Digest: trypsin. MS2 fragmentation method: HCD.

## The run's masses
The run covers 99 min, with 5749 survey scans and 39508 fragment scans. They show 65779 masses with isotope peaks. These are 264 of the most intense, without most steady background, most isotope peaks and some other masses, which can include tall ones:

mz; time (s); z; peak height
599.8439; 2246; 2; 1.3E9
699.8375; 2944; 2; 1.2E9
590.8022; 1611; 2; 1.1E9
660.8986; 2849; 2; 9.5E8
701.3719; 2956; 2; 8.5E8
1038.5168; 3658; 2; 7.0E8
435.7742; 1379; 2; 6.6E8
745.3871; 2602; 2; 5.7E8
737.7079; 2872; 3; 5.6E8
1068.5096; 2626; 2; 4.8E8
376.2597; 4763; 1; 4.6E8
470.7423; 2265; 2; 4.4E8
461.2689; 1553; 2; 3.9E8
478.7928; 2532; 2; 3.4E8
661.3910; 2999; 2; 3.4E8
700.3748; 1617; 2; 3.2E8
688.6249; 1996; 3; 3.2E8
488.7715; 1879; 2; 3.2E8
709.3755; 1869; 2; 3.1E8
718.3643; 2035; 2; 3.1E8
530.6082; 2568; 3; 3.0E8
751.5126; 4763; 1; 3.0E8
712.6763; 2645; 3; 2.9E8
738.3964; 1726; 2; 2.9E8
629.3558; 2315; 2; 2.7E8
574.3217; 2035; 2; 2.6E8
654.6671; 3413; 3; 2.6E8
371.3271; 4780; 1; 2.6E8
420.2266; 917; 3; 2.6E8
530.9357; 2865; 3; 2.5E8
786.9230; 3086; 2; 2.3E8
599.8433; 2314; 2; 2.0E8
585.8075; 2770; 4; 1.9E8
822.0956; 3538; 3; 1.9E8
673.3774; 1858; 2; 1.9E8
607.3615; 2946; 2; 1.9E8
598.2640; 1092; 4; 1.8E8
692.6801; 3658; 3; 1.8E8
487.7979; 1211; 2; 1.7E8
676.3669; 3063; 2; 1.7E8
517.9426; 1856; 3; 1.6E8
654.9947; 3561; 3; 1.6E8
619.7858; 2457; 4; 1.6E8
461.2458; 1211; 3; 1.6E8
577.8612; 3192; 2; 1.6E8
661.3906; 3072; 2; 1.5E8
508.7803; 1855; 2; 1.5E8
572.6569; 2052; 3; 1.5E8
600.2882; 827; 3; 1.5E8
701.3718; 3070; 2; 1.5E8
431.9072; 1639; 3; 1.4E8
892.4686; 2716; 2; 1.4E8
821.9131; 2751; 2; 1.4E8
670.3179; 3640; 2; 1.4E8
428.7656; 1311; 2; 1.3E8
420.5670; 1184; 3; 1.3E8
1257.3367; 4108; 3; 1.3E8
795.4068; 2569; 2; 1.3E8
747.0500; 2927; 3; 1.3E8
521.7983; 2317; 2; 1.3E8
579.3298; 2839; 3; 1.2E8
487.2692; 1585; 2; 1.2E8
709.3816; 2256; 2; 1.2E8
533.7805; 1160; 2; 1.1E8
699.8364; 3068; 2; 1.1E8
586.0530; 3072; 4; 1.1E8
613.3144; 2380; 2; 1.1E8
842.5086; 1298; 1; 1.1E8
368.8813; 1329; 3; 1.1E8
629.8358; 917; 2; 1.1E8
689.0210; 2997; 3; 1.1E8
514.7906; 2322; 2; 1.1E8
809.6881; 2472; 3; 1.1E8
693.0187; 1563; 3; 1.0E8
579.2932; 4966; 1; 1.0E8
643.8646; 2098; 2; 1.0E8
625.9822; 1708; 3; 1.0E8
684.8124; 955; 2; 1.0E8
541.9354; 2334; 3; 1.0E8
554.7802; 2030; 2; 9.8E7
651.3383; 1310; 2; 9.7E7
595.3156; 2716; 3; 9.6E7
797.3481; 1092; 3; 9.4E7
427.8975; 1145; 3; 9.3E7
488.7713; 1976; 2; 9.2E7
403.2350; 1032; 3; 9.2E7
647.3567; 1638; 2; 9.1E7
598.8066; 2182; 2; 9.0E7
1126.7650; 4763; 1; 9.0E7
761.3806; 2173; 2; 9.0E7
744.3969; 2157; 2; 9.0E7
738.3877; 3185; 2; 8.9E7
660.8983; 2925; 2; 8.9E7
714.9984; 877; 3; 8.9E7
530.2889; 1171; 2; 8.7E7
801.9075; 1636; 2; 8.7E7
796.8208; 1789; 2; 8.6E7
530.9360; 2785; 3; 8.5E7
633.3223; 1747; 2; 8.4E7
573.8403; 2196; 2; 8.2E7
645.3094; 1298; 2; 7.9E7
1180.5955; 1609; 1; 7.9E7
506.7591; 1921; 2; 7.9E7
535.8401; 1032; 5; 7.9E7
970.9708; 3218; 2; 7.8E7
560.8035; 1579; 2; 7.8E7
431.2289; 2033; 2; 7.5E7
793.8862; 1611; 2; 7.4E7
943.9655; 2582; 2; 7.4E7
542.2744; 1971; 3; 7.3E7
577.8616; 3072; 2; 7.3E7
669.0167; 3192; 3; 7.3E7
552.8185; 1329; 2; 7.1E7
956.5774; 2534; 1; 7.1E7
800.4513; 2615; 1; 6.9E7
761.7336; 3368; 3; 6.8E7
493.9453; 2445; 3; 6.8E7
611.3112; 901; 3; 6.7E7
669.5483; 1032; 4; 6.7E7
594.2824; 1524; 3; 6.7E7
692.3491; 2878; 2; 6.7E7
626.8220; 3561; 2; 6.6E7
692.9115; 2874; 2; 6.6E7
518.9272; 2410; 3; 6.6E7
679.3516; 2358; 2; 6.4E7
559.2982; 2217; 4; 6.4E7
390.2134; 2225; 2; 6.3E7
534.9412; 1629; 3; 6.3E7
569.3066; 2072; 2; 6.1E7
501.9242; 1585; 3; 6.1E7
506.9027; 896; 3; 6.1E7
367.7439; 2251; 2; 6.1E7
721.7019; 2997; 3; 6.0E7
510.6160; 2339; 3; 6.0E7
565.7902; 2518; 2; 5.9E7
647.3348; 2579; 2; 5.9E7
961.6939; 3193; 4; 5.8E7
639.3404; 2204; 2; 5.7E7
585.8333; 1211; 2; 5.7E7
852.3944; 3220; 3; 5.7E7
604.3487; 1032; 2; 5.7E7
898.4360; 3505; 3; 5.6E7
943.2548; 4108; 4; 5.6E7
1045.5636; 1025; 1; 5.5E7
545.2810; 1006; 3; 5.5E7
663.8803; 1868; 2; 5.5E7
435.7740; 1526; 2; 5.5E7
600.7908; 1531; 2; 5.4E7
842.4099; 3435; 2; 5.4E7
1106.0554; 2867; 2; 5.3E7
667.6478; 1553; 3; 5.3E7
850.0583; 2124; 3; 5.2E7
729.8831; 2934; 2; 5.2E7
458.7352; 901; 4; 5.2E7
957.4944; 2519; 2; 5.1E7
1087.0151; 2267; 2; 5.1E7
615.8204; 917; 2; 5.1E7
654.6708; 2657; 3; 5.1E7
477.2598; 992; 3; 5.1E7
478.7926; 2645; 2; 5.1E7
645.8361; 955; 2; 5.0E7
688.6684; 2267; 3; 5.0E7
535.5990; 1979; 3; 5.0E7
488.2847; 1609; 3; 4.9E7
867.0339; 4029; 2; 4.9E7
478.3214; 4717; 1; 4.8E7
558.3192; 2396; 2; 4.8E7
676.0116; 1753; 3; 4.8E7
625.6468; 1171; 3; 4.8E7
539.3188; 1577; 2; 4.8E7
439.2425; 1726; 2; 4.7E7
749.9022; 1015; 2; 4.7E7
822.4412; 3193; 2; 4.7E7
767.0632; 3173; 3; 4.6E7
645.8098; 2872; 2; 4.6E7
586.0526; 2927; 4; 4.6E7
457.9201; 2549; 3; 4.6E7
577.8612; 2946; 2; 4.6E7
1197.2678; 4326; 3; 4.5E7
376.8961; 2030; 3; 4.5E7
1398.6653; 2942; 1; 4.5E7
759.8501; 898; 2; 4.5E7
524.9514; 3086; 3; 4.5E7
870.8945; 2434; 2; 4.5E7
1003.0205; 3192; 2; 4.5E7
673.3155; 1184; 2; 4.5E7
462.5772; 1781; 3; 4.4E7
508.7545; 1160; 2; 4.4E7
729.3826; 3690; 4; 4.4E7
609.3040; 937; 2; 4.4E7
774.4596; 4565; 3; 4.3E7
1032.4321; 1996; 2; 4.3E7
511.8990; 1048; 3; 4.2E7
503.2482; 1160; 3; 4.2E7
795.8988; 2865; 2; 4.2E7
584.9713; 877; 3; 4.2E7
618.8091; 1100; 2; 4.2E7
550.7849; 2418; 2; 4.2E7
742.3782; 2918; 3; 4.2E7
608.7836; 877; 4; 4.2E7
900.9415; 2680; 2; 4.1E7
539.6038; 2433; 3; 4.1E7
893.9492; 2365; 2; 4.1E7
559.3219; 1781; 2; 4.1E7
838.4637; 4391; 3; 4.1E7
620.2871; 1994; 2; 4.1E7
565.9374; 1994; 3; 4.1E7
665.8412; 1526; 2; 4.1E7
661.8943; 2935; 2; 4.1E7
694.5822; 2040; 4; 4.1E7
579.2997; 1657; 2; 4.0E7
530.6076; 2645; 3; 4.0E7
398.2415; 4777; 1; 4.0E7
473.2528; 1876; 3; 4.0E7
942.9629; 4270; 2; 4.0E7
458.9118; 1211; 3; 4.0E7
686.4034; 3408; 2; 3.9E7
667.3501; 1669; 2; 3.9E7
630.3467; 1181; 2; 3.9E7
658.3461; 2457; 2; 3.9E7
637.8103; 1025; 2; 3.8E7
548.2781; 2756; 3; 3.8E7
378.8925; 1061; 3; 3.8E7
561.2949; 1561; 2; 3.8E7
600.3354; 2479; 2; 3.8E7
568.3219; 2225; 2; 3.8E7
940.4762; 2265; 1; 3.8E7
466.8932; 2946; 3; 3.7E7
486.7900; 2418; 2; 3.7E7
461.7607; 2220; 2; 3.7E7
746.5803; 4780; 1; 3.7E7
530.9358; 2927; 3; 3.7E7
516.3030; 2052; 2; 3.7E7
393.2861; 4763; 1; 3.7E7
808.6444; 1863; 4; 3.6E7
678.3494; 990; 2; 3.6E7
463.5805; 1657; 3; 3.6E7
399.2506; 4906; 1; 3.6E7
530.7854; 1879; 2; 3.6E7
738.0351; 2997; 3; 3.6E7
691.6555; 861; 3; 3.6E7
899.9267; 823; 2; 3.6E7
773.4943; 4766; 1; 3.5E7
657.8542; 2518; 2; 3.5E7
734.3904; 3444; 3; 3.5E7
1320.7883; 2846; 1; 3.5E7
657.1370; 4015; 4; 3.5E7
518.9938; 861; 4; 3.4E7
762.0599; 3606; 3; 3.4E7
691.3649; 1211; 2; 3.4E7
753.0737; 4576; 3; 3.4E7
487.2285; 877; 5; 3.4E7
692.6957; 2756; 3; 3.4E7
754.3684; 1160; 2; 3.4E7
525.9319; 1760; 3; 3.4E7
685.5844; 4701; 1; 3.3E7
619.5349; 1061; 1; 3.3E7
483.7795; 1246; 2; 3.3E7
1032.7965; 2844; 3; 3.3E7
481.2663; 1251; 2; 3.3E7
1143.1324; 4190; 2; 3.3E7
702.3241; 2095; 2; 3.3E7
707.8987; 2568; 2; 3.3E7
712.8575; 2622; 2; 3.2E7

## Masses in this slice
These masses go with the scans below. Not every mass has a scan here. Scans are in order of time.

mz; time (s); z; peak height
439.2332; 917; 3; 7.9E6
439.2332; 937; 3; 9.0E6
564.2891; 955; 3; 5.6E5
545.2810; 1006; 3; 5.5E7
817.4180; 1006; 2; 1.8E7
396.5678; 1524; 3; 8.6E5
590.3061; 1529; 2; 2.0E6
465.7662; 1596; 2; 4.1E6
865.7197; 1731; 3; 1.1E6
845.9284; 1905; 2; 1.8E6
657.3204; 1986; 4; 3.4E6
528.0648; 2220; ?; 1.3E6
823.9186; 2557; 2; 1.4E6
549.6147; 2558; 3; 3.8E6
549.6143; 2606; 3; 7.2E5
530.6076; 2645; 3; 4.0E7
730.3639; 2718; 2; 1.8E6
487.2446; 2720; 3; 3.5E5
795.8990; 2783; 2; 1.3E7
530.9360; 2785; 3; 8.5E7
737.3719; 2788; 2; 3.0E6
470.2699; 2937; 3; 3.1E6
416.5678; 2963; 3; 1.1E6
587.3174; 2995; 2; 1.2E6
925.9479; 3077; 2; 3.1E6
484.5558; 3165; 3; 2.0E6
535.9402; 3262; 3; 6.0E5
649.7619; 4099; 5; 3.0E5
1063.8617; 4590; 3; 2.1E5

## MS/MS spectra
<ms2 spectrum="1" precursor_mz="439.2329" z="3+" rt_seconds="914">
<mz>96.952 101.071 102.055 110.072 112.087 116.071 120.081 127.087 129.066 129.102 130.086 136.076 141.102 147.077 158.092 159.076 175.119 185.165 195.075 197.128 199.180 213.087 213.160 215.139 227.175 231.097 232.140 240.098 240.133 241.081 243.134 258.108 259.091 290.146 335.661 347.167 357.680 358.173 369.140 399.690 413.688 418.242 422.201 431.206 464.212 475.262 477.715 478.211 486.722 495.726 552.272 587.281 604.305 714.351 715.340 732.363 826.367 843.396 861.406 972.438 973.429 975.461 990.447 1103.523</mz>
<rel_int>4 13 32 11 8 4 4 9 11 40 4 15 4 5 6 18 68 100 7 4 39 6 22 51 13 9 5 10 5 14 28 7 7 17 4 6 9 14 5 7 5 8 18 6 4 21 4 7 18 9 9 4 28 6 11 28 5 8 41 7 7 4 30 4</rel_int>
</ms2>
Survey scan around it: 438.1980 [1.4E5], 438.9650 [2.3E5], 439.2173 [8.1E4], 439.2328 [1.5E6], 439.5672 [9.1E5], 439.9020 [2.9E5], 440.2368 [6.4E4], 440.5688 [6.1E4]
Peak labels:
101.07: imm. Q
102.06: imm. E
112.09: imm. R-NH3
158.09: y1-NH3
175.12: y1
185.17: a2
199.18: int(LL-CO)
213.16: b2
215.14: int(LE-CO)
227.18: int(LL)
231.10: int(EE-CO)
240.10: int(EQ-H2O)
241.08: int(EE-H2O)
243.13: int(LE)
258.11: int(EQ)
259.09: int(EE)
290.15: y2
357.68: y5-H2O++
358.17: y5-NH3++
422.20: y6-H2O++
431.21: y6++
475.26: y3
486.72: y7-H2O++
495.73: y7++
552.27: y8++
587.28: y4-NH3
604.31: y4
714.35: y5-H2O
715.34: y5-NH3
732.36: y5
843.40: y6-H2O
861.41: y6
972.44: y7-H2O
973.43: y7-NH3
990.45: y7
1103.52: y8
Candidates, best first: {"VLLEEQEK(cam)DR": "possible, 60%", "VLLEEQEKD(cam)R": "unlikely, 10%", "VLLEEQE(cam)KDR": "unlikely, 5%", "something unlisted": "unlikely, 25%"}
Too few site-determining ions to place the modification firmly.

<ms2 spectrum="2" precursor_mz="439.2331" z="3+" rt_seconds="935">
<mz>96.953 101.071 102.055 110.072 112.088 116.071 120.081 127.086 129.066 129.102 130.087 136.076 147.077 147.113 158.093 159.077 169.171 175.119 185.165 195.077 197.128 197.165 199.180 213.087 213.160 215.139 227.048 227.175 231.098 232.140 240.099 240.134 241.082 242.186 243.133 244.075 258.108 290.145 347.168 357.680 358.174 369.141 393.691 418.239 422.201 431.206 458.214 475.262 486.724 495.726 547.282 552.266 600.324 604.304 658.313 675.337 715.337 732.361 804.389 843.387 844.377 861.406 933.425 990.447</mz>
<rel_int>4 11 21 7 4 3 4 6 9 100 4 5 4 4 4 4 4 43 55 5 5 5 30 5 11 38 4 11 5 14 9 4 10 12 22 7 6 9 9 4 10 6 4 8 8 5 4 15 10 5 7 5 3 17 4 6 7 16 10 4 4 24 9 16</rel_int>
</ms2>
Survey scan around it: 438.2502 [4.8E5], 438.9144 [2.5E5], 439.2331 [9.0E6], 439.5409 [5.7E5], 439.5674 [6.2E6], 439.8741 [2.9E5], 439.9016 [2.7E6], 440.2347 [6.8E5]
Peak labels:
101.07: imm. Q
102.06: imm. E
112.09: imm. R-NH3
158.09: y1-NH3
175.12: y1
185.17: a2
213.16: b2
290.15: y2
357.68: y5-H2O++
358.17: y5-NH3++
422.20: y6-H2O++
431.21: y6++
475.26: y3
486.72: y7-H2O++
495.73: y7++
552.27: y8++
604.30: y4
715.34: y5-NH3
732.36: y5
843.39: y6-H2O
844.38: y6-NH3
861.41: y6
990.45: y7
Candidates, best first: {"VLLEEQEK(cam)DR": "possible, 55%", "VLLEEQEKD(cam)R": "unlikely, 15%", "something unlisted": "unlikely, 30%"}
Too few site-determining ions to place the modification firmly.

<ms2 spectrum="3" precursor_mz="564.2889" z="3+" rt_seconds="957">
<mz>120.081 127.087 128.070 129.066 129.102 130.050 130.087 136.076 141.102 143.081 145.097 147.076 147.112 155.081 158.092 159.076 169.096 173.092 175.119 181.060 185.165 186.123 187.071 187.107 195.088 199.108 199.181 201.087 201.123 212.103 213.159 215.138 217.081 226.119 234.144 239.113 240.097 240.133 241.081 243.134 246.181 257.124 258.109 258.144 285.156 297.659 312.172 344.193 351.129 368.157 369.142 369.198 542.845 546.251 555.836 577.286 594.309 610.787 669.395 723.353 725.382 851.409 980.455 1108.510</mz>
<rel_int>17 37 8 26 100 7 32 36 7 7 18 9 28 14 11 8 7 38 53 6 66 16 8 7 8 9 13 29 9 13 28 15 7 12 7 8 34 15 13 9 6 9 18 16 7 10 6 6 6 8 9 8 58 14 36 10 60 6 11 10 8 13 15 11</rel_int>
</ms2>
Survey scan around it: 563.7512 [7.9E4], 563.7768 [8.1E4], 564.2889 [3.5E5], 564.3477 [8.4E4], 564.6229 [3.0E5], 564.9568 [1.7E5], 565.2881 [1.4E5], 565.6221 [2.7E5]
Peak labels:
158.09: y1-NH3
175.12: y1
185.17: a2
213.16: b2
297.66: y4++
369.20: y2
546.25: y8-NH3++
577.29: y4-NH3
594.31: y4
723.35: y5
851.41: y6
980.46: y7
1108.51: y8
Candidates, best first: {"VLLEQQEQEPQH(cam)R": "likely, 75%", "something unlisted": "unlikely, 25%"}

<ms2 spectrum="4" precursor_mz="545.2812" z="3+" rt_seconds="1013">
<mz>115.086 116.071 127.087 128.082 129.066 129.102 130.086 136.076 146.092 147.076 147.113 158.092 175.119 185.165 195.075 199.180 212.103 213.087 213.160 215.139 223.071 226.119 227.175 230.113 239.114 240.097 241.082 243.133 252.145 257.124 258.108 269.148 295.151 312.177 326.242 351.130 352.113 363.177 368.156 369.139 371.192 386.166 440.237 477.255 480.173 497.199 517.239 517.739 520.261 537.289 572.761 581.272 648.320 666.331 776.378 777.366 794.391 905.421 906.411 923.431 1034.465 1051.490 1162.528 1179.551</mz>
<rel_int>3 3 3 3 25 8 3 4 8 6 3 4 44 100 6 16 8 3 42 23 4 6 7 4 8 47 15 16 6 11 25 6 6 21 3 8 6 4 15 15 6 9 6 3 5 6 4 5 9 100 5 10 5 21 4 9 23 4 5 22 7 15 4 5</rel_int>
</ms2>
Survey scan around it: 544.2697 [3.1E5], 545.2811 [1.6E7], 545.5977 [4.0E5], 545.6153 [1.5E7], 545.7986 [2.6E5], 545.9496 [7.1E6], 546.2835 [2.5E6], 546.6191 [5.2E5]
Peak labels:
158.09: y1-NH3
175.12: y1
185.17: a2
199.18: int(LL-CO)
213.16: b2
215.14: int(LE-CO)
226.12: int(PQ)
227.18: int(LL)
230.11: int(EQ-CO)
240.10: int(EQ-H2O)
243.13: int(LE)
257.12: int(QQ)
258.11: int(EQ)
269.15: y4++
295.15: y2-NH3
312.18: y2
326.24: b3
363.18: int(PQH)
368.16: int(EQQ-H2O)
371.19: int(LEQ)
386.17: int(EQQ)
440.24: y3
517.24: y8-H2O++
517.74: y8-NH3++
520.26: y4-NH3
537.29: y4
581.27: y9-H2O++
648.32: y5-H2O
666.33: y5
776.38: y6-H2O
777.37: y6-NH3
794.39: y6
905.42: y7-H2O
906.41: y7-NH3
923.43: y7
1034.47: y8-NH3
1051.49: y8
1162.53: y9-NH3
1179.55: y9
Candidates, best first: {"VLLEQQEQEPQHR": "confident, 99%"}

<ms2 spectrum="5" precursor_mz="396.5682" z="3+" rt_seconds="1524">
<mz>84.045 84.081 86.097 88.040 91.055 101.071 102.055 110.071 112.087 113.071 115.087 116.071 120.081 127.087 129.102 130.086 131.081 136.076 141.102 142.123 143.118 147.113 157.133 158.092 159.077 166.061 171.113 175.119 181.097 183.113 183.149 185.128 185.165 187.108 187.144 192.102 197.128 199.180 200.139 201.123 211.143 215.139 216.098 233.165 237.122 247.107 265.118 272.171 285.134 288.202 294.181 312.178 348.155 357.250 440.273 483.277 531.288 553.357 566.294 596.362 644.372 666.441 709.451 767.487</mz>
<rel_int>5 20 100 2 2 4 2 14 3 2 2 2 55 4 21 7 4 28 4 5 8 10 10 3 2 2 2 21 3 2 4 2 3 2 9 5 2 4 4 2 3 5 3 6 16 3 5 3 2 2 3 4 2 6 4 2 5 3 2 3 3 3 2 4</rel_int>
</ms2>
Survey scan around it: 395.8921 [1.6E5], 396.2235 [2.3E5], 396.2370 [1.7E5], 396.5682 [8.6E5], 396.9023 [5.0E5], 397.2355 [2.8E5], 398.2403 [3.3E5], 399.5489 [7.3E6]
Peak labels: -
Candidates, best first: unidentified

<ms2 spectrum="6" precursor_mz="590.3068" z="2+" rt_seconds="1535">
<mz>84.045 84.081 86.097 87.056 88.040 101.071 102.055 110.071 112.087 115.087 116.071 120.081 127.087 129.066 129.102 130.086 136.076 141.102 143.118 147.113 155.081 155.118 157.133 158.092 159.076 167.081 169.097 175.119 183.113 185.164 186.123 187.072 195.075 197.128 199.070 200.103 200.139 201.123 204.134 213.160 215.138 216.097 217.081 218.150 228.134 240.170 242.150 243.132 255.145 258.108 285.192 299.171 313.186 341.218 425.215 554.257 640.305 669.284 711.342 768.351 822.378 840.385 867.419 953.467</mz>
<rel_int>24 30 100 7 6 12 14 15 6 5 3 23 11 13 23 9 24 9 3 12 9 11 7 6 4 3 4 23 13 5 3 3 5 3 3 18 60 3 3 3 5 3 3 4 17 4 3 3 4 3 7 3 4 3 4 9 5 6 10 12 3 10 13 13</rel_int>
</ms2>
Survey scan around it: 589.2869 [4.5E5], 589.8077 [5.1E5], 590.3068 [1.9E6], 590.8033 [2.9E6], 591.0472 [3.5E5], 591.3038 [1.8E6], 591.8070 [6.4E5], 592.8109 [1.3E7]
Peak labels:
84.05: imm. E-H2O
86.10: imm. L/I
88.04: imm. D
101.07: a2
102.06: imm. E
112.09: imm. R-NH3
129.07: b2
136.08: imm. Y
158.09: y1-NH3
175.12: y1
200.10: b3
242.15: int(GAI)
285.19: a4
313.19: b4
425.22: y3
554.26: y4
669.28: y5
768.35: y6
867.42: y7
Candidates, best first: {"AGAIVVDEYSR": "confident, 99%"}
Likely interfering peptide: NILEASYNTR, 2+, precursor 590.80. Ions: b2 228.13, b3 341.22, y5 640.31, y6 711.34, y7 840.39, y8 953.47

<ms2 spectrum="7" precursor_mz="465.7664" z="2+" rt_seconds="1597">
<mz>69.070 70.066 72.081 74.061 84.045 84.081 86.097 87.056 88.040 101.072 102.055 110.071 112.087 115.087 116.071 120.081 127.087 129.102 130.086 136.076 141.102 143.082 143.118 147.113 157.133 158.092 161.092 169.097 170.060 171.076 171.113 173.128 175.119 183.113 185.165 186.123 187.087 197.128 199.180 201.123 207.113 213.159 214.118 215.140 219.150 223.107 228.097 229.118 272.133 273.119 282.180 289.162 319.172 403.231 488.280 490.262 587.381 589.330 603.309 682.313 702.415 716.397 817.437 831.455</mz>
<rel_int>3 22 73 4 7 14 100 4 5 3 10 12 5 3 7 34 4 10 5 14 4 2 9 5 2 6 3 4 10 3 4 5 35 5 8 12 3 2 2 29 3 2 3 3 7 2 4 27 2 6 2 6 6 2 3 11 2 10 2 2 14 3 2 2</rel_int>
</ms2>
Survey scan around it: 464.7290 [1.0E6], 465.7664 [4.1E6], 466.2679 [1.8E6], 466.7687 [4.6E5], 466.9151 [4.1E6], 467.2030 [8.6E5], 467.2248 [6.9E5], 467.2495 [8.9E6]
Peak labels:
72.08: imm. V
84.05: imm. E-H2O
86.10: imm. L/I
88.04: imm. D
102.06: imm. E
112.09: imm. R-NH3
158.09: y1-NH3
175.12: y1
185.17: int(IV-CO)
201.12: a2
213.16: int(IV)
229.12: b2
272.13: y2-H2O
273.12: y2-NH3
403.23: y3
490.26: y4
589.33: y5
702.42: y6
831.46: y7
Candidates, best first: {"VEIVSIDR": "confident, 99%"}

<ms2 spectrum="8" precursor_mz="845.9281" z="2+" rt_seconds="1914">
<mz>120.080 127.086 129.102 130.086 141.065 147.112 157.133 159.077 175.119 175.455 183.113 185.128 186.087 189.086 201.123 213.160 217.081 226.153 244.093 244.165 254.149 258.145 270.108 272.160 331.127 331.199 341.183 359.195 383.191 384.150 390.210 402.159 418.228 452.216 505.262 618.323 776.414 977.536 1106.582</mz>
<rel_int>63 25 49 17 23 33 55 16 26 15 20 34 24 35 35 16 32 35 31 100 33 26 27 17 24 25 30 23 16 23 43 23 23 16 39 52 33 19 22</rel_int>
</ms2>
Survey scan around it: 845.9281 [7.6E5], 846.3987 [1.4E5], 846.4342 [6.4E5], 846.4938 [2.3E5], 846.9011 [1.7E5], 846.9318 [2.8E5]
Peak labels:
129.10: y1-H2O
130.09: y1-NH3
147.11: y1
157.13: a2
185.13: b2
226.15: y2-H2O
244.17: y2
254.15: b3-H2O
272.16: b3
331.13: int(SEN)
331.20: y3
359.20: int(SLSA)
383.19: b4-H2O
402.16: int(ASEN)
418.23: y4
505.26: y5
776.41: y8
Candidates, best first: {"IASENAESLSALSSSPK": "confident, 99%"}

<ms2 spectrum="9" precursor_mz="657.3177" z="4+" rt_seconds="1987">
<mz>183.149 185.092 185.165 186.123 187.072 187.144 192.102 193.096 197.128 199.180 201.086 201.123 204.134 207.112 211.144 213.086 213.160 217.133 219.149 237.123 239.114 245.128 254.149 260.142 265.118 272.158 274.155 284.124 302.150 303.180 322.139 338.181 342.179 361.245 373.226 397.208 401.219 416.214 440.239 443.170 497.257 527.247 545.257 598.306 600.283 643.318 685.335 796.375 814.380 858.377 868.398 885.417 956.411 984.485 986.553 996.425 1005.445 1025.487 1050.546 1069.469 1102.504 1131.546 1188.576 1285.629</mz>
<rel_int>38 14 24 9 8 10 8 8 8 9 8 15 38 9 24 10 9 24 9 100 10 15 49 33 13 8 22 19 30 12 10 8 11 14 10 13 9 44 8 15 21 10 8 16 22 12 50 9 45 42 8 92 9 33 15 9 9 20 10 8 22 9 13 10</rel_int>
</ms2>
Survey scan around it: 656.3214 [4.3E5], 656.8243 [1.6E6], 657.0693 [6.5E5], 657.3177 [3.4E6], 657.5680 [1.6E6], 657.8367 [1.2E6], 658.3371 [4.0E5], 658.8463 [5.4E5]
Peak labels:
254.15: b3-H2O
272.16: b3
302.15: int(PGF)
303.18: y2
401.22: int(IWT)
440.24: y3
497.26: y4
598.31: y5
643.32: y12++
685.34: y6
796.38: y7-H2O
814.38: y7
868.40: y8-NH3
885.42: y8
984.49: y9
1131.55: y10
1188.58: y11
1285.63: y12
Candidates, best first: {"ATVIWTHNDGTGSPGFVAESTGHQR selected as M+1": "confident, 98%"}

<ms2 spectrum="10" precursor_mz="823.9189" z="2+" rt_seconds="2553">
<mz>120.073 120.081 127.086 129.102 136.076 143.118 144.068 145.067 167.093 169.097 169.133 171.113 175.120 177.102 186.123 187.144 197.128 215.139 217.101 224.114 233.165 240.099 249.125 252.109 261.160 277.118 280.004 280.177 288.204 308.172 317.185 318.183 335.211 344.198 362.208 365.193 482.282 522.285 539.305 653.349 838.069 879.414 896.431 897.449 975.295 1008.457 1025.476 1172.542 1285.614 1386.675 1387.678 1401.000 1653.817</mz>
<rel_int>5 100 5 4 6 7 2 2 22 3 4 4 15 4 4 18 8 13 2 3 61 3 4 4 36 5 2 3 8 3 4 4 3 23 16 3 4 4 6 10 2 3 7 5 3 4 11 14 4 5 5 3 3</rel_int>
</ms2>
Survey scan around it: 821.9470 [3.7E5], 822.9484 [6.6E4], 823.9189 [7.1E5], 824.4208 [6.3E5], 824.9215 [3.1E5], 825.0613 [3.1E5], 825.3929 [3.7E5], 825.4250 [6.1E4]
Peak labels:
120.08: imm. F
175.12: y1
187.14: int(LT-CO)
197.13: int(LT-H2O)
215.14: int(LT)
224.11: int(GH(cam)-CO)
233.17: a2
249.13: int(FE-CO)
252.11: int(GH(cam))
261.16: b2
277.12: int(FE)
280.18: int(H(cam)I-CO)
288.20: y2
308.17: int(H(cam)I)
344.20: b3-H2O
362.21: b3
365.19: int(GH(cam)I)
482.28: y3
522.29: y4-NH3
539.31: y4
653.35: y5
879.41: y7-NH3
896.43: y7
1008.46: y8-NH3
1025.48: y8
1172.54: y9
1285.61: y10
1386.68: y11
1387.68: y11 M+1
Candidates, best first: {"FLTLFENENGH(cam)IR": "probable, 90%"}

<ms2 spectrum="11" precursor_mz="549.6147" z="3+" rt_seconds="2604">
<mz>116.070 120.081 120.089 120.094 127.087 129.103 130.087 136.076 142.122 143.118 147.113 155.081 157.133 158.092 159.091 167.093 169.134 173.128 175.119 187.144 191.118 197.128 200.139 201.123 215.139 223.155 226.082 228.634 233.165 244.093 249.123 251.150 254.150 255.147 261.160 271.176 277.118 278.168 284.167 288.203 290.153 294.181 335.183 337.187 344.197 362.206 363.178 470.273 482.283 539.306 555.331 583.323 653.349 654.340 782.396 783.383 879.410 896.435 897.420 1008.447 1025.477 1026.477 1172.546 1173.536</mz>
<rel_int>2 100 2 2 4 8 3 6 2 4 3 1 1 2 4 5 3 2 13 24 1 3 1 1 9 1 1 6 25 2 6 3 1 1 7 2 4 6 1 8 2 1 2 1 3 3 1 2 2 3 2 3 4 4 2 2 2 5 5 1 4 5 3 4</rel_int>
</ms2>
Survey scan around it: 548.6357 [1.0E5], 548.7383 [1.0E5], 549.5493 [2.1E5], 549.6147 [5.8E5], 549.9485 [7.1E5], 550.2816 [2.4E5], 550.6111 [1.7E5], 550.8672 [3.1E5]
Same neutral mass as scan 10, in a different charge state. Recurring here: that scan's y1, y2, y3, y4, y5, y7, y8 and y9.
Peak labels:
120.08: imm. F
158.09: y1-NH3
175.12: y1
187.14: int(LT-CO)
197.13: int(LT-H2O)
215.14: int(LT)
226.08: int(EN-H2O)
233.17: a2
244.09: int(EN)
249.12: int(FE-CO)
261.16: b2
271.18: y2-NH3
277.12: int(FE)
288.20: y2
344.20: b3-H2O
362.21: b3
482.28: y3
539.31: y4
653.35: y5
782.40: y6
879.41: y7-NH3
896.44: y7
1008.45: y8-NH3
1025.48: y8
1026.48: y8 M+1
1172.55: y9
Candidates, best first: {"FLTLFENENGH(cam)IR": "probable, 90%"}

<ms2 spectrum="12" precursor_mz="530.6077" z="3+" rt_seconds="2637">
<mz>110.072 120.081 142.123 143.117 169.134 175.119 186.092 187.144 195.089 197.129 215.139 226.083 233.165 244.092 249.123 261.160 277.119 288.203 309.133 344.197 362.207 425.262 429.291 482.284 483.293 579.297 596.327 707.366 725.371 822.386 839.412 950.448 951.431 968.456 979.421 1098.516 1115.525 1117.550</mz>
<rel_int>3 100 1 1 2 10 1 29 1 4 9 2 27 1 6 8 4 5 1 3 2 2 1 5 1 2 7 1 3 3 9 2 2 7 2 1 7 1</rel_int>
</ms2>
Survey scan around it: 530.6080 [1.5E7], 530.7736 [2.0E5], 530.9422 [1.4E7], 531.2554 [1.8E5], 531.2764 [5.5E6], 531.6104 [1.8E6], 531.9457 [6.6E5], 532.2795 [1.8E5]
Compared with scan 11, the neutral mass is about 57.02 Da lighter. Recurring here: scan 11's b2, b3, y1 and y2. Moved by the same mass: that scan's y3 to 425.26, y4 to 482.28, y5 to 596.33, y6 to 725.37, y7 to 839.41.
Peak labels:
110.07: imm. H
120.08: imm. F
175.12: y1
187.14: int(LT-CO)
195.09: int(GH)
197.13: int(LT-H2O)
215.14: int(LT)
226.08: int(EN-H2O)
233.17: a2
244.09: int(EN)
249.12: int(FE-CO)
261.16: b2
277.12: int(FE)
288.20: y2
309.13: int(NGH)
344.20: b3-H2O
362.21: b3
425.26: y3
482.28: y4
579.30: y5-NH3
596.33: y5
725.37: y6
822.39: y7-NH3
839.41: y7
950.45: y8-H2O
951.43: y8-NH3
968.46: y8
1115.53: y9
Candidates, best first: {"FLTLFENENGHIR": "confident, 99%"}

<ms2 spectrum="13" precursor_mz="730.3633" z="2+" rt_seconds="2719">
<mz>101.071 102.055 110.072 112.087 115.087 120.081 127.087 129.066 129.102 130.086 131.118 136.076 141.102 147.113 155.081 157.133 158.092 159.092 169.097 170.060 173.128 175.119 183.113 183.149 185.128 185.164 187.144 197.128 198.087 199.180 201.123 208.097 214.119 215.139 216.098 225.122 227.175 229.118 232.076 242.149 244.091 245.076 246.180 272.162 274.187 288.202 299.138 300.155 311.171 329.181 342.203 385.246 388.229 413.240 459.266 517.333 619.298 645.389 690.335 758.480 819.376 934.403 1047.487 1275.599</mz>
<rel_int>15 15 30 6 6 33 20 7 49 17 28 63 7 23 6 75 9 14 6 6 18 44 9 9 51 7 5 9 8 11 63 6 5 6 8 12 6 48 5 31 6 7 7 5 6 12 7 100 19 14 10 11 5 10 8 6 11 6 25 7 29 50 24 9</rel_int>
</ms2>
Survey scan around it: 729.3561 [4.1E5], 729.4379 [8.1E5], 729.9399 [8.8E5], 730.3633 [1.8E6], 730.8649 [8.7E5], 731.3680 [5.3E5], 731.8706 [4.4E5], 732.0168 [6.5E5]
Peak labels:
102.06: imm. E
112.09: imm. R-NH3
157.13: a2
158.09: y1-NH3
175.12: y1
185.13: b2
272.16: a3
274.19: y2
300.16: b3
342.20: int(IDL)
385.25: a4
388.23: y3
413.24: b4
459.27: y4
619.30: y5
690.34: y6
819.38: y7
934.40: y8
1047.49: y9
1275.60: y11
Candidates, best first: {"AIDLIDEAC(cam)ANVR": "confident, 99%"}

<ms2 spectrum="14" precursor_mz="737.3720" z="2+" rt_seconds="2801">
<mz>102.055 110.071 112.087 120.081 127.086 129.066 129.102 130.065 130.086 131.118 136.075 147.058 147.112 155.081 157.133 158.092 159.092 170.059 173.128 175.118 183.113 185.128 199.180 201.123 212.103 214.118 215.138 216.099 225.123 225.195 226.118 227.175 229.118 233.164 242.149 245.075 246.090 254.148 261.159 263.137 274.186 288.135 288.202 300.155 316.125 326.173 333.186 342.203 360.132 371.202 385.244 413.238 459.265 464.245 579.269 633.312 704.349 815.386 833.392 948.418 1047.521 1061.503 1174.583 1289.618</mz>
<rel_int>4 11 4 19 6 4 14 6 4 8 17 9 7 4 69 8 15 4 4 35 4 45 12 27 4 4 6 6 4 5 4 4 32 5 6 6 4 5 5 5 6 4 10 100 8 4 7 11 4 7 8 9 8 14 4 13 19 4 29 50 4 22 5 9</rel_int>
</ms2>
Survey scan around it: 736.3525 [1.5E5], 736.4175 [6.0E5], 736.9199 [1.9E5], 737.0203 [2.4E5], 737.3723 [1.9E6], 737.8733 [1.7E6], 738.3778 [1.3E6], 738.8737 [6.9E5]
Against scan 13, the neutral mass is about 14.02 Da heavier. Recurring here: that scan's b2, b3, b4, y1, y2 and y4. Moved by the same mass: that scan's y5 to 633.31, y6 to 704.35, y7 to 833.39, y8 to 948.42, y9 to 1061.50.
Peak labels:
102.06: imm. E
112.09: imm. R-NH3
157.13: a2
158.09: y1-NH3
175.12: y1
185.13: b2
199.18: int(LI-CO)
201.12: int(ID-CO)
214.12: int(NV)
227.18: int(LI)
229.12: int(ID)
245.08: int(DE)
246.09: int(AC(pam))
274.19: y2
300.16: b3
342.20: int(IDL)
360.13: int(C(pam)AN)
371.20: y3-NH3
385.24: a4
413.24: b4
459.27: y4
633.31: y5
704.35: y6
815.39: y7-H2O
833.39: y7
948.42: y8
1061.50: y9
1174.58: y10
1289.62: y11
Candidates, best first: {"AIDLIDEAC(pam)ANVR": "likely, 75%", "something unlisted": "unlikely, 25%"}

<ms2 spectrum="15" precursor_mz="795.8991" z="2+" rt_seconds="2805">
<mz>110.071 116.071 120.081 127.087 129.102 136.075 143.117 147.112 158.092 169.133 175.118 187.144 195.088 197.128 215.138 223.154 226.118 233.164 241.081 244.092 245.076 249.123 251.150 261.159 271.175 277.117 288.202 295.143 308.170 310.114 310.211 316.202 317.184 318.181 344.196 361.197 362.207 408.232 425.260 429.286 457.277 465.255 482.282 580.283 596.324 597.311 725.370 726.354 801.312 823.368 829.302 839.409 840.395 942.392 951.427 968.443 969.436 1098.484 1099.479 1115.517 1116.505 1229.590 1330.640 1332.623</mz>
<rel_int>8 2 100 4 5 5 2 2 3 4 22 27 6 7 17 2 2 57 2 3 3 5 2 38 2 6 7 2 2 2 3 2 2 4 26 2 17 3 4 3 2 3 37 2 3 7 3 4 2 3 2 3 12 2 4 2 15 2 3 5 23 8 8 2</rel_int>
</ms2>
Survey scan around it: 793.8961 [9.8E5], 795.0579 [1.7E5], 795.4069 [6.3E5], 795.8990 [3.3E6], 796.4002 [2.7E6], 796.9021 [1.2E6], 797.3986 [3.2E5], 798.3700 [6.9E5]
Compared with scan 12, the neutral mass is about 0.98 Da heavier. The peaks in common include that scan's b2, b3, y1, y2, y3 and y4. Shifted by that mass: scan 12's y5 to 597.31, y6 to 726.35, y7 to 840.40, y8 to 969.44, y9 to 1116.51.
Peak labels:
110.07: imm. H
120.08: imm. F
158.09: y1-NH3
175.12: y1
187.14: int(LT-CO)
195.09: int(GH)
197.13: int(LT-H2O)
215.14: int(LT)
223.15: int(HI-CO)
233.16: a2
244.09: int(EN)
245.08: int(EN(deam))
249.12: int(FE-CO)
251.15: int(HI)
261.16: b2
271.18: y2-NH3
277.12: int(FE)
288.20: y2
308.17: int(GHI)
310.11: int(N(deam)GH)
344.20: b3-H2O
362.21: b3
408.23: y3-NH3
425.26: y3
457.28: b4-H2O
465.26: y4-NH3
482.28: y4
580.28: y5-NH3
597.31: y5
726.35: y6
823.37: y7-NH3
840.40: y7
951.43: y8-H2O
969.44: y8
1098.48: y9-H2O
1099.48: y9-NH3
1116.51: y9
1229.59: y10
1330.64: y11
Candidates, best first: {"FLTLFENEN(deam)GHIR": "confident, 99%"}

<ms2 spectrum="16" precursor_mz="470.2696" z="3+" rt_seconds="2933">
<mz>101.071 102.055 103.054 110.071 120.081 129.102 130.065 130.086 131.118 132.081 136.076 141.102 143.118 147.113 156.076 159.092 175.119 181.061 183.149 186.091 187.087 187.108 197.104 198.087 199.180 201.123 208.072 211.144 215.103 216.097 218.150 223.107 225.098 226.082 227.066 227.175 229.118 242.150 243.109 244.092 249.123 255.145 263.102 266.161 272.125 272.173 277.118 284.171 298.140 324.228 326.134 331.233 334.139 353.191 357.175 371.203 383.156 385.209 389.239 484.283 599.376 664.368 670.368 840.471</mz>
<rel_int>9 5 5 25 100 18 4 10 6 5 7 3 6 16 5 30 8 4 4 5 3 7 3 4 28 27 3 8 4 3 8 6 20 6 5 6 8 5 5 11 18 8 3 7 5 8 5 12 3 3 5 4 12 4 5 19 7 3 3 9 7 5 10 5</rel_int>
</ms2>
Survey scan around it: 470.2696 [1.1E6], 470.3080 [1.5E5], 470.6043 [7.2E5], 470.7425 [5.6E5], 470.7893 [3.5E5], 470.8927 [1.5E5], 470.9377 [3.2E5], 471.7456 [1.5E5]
Peak labels:
101.07: imm. Q
110.07: imm. H
129.10: y1-H2O
130.09: y1-NH3
147.11: y1
159.09: imm. W
199.18: a2
227.18: b2
266.16: y2-H2O
272.13: int(DVG)
284.17: y2
353.19: y3-H2O
357.18: int(LQD)
371.20: y3
385.21: int(DVGL)
484.28: y4
670.37: y5
840.47: y7
Candidates, best first: {"LLQDVGLWISHK": "confident, 99%"}

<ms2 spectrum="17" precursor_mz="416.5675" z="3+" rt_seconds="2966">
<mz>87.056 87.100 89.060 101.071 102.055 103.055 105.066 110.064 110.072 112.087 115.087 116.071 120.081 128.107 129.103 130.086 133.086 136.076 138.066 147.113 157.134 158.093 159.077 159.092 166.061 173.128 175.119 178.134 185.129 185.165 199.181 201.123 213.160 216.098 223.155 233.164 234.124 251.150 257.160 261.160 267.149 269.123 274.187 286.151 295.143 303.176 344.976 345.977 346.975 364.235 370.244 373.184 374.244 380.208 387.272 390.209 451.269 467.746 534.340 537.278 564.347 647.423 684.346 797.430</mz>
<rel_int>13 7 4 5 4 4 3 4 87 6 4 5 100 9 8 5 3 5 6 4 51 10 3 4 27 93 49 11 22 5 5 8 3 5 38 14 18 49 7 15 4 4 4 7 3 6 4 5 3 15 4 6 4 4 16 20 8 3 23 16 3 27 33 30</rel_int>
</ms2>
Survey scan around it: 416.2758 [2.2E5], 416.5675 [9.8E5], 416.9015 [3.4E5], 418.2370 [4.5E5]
Peak labels:
101.07: imm. Q
110.07: imm. H
112.09: imm. R-NH3
120.08: imm. F
158.09: y1-NH3
173.13: a2
175.12: y1
201.12: b2
216.10: int(SQ)
223.16: int(IH-CO)
233.16: int(IF-CO)
251.15: int(IH)
261.16: int(IF)
267.15: int(FF-CO)
286.15: y2-NH3
295.14: int(FF)
303.18: y2
364.24: int(LIH)
373.18: y3-NH3
390.21: y3
451.27: b4
467.75: y7++
537.28: y4
564.35: b5
684.35: y5
797.43: y6
Candidates, best first: {"SLIHIFFSQR": "confident, 99%"}

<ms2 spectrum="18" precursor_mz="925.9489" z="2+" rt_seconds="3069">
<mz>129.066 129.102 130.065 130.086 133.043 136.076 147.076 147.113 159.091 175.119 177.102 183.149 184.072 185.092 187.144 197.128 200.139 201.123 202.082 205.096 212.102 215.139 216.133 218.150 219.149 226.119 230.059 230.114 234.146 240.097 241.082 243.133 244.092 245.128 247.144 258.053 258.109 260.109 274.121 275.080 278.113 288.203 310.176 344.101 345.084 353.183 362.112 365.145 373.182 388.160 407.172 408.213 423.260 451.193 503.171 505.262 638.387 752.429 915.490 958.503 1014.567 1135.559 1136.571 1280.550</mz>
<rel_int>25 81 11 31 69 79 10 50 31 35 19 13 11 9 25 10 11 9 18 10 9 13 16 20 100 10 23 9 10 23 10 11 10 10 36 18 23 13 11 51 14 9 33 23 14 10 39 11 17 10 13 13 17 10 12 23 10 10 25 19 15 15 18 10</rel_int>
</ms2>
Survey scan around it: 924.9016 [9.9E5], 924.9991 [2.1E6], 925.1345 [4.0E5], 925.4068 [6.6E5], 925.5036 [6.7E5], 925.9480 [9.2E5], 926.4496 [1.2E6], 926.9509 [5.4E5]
Peak labels: -
Candidates, best first: not identified

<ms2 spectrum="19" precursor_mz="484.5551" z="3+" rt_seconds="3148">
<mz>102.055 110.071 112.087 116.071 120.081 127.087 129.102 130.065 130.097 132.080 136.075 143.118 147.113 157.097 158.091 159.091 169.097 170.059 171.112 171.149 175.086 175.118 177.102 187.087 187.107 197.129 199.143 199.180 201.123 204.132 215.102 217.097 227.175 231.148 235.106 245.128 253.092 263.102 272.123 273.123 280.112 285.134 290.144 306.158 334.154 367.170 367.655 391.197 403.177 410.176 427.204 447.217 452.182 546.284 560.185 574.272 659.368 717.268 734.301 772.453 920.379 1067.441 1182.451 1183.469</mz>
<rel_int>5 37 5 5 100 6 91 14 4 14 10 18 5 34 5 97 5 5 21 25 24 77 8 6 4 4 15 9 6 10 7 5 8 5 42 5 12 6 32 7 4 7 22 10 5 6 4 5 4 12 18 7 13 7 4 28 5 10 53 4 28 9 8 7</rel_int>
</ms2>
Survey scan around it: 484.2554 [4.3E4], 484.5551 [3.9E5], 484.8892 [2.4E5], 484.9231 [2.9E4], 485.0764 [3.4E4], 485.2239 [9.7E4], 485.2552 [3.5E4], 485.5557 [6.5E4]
Peak labels:
110.07: imm. H
112.09: imm. R-NH3
120.08: imm. F
129.10: int(GV-CO)
143.12: a2
157.10: int(GV)
158.09: y1-NH3
159.09: imm. W
171.11: b2
175.12: y1
187.11: int(VD-CO)
215.10: int(VD)
235.11: int(DF-CO)
253.09: int(HD)
263.10: int(DF)
272.12: int(GVD)
285.13: int(FH)
290.14: y2
306.16: int(FW-CO)
334.15: int(FW)
367.66: y5++
410.18: y3-NH3
427.20: y3
452.18: y6-NH3++
574.27: y4
717.27: y5-NH3
734.30: y5
920.38: y6
1067.44: y7
Candidates, best first: {"LGVDFWC(cam)FHDR": "confident, 99%"}

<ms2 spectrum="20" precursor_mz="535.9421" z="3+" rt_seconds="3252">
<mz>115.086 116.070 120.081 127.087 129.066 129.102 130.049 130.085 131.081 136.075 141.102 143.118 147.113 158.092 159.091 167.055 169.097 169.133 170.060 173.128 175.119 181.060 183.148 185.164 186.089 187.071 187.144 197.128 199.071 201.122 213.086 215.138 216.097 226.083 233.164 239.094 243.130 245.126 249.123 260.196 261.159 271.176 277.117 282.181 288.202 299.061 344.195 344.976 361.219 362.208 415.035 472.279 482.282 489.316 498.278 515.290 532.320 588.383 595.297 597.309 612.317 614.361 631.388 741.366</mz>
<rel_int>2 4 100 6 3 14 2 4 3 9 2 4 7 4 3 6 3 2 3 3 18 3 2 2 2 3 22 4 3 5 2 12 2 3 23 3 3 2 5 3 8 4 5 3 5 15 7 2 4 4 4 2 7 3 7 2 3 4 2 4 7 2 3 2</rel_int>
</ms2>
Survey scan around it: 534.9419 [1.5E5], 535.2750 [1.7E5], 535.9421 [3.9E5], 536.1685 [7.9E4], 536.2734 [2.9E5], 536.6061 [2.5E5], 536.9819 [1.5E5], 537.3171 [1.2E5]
Peak labels:
120.08: imm. F
158.09: y1-NH3
175.12: y1
187.14: int(LT-CO)
197.13: int(LT-H2O)
215.14: int(LT)
233.16: a2
249.12: int(FE-CO)
261.16: b2
271.18: y2-NH3
277.12: int(FE)
288.20: y2
344.20: b3-H2O
362.21: b3
498.28: y4
595.30: y5-NH3
612.32: y5
741.37: y6
Candidates, best first: {"FLTLFENENGH(ox)IR": "possible, 40%", "something unlisted": "possible, 60%"}

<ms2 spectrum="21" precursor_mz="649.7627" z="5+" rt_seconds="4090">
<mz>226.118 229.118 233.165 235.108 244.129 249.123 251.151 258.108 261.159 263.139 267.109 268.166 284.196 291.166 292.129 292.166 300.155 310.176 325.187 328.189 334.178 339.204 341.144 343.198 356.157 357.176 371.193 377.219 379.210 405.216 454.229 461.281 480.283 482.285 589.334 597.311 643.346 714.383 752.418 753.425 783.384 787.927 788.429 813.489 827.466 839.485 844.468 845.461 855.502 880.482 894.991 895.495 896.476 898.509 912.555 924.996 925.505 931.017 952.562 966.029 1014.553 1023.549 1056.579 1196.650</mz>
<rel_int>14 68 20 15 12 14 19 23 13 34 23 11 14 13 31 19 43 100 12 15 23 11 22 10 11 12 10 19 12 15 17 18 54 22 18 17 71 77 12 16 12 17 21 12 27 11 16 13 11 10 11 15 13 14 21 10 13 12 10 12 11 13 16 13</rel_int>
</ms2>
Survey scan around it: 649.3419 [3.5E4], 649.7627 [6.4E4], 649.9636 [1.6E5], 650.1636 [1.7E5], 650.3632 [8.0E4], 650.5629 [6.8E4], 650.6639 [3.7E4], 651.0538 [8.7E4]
Peak labels:
226.12: int(AAT-H2O)
244.13: int(AAT)
258.11: int(DAA)
284.20: b3
292.13: int(AYG)
292.17: y2-H2O
300.16: int(LDA)
310.18: y2
328.19: int(VLD)
334.18: int(YGI)
343.20: int(TIAG)
371.19: int(LDAA)
379.21: int(AGLH)
405.22: int(LAYG)
480.28: y4
643.35: y5
714.38: y6
827.47: y7
844.47: b25+++
898.51: y8
1056.58: y19++
Candidates, best first: {"AVLDAATIAGLHPLHLIHETTATALAYGIYK": "probable, 90%"}

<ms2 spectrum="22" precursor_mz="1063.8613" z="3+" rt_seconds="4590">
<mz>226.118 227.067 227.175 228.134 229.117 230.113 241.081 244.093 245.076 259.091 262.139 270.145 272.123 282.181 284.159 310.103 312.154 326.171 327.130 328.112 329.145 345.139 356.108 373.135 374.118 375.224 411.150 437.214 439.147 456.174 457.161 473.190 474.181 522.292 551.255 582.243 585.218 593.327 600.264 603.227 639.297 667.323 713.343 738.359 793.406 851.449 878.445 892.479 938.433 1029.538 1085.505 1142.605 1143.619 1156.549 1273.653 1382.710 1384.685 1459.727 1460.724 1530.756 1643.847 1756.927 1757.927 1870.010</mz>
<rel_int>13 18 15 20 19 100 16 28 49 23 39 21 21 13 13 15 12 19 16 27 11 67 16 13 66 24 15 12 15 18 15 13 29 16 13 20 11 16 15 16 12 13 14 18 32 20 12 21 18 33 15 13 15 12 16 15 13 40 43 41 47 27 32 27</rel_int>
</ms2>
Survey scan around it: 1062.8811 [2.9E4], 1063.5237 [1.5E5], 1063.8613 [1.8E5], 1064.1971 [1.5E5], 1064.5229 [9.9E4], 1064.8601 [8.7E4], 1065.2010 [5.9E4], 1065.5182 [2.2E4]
Peak labels:
227.07: int(DE-H2O)
227.18: int(II)
229.12: int(EV)
230.11: b2
241.08: int(EE-H2O)
244.09: int(QD)
245.08: int(DE)
259.09: int(EE)
262.14: y2
272.12: int(VGD)
327.13: b3-H2O
328.11: b3-NH3
329.15: int(VGDG)
345.14: b3
356.11: int(DEE-H2O)
373.14: int(QDE)
374.12: int(DEE)
375.22: y3
437.21: int(HVAE)
456.17: b4-H2O
457.16: b4-NH3
473.19: int(DEEV)
474.18: b4
522.29: y4
585.22: b5-H2O
593.33: y5
603.23: b5
793.41: y7
892.48: y8
1029.54: y9
1142.61: y10
1273.65: y11
1384.69: y12-H2O
1459.73: y13
1460.72: y13 M+1
1530.76: y14
1643.85: y15
1756.93: y16
1757.93: y16 M+1
1870.01: y17
Candidates, best first: {"TQDEEVGDGTTSVIILAGEMLHVAEAFIDK selected as M+1": "confident, 99%"}

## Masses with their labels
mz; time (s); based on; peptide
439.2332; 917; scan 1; VLLEEQEK(cam)DR (uncertain)
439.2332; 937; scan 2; VLLEEQEK(cam)DR (uncertain)
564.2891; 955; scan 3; VLLEQQEQEPQH(cam)R (uncertain)
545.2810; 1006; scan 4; VLLEQQEQEPQHR
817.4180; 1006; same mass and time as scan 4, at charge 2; VLLEQQEQEPQHR
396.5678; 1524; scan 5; unassigned
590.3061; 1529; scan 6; AGAIVVDEYSR
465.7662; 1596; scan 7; VEIVSIDR
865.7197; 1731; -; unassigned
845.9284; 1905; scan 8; IASENAESLSALSSSPK
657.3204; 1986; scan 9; ATVIWTHNDGTGSPGFVAESTGHQR selected as M+1
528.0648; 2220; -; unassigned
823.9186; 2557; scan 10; FLTLFENENGH(cam)IR
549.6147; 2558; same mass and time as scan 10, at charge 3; FLTLFENENGH(cam)IR
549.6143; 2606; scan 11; FLTLFENENGH(cam)IR
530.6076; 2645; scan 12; FLTLFENENGHIR
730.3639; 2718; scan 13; AIDLIDEAC(cam)ANVR
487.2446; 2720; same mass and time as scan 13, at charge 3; AIDLIDEAC(cam)ANVR
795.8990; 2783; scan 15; FLTLFENEN(deam)GHIR
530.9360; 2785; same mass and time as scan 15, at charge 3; FLTLFENEN(deam)GHIR
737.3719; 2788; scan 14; AIDLIDEAC(pam)ANVR (uncertain)
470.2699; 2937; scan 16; LLQDVGLWISHK
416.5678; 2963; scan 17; SLIHIFFSQR
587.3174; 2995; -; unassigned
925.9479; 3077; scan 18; unassigned
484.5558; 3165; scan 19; LGVDFWC(cam)FHDR
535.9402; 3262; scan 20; FLTLFENENGH(ox)IR (only a guess)
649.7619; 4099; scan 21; AVLDAATIAGLHPLHLIHETTATALAYGIYK
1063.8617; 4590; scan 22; TQDEEVGDGTTSVIILAGEMLHVAEAFIDK selected as M+1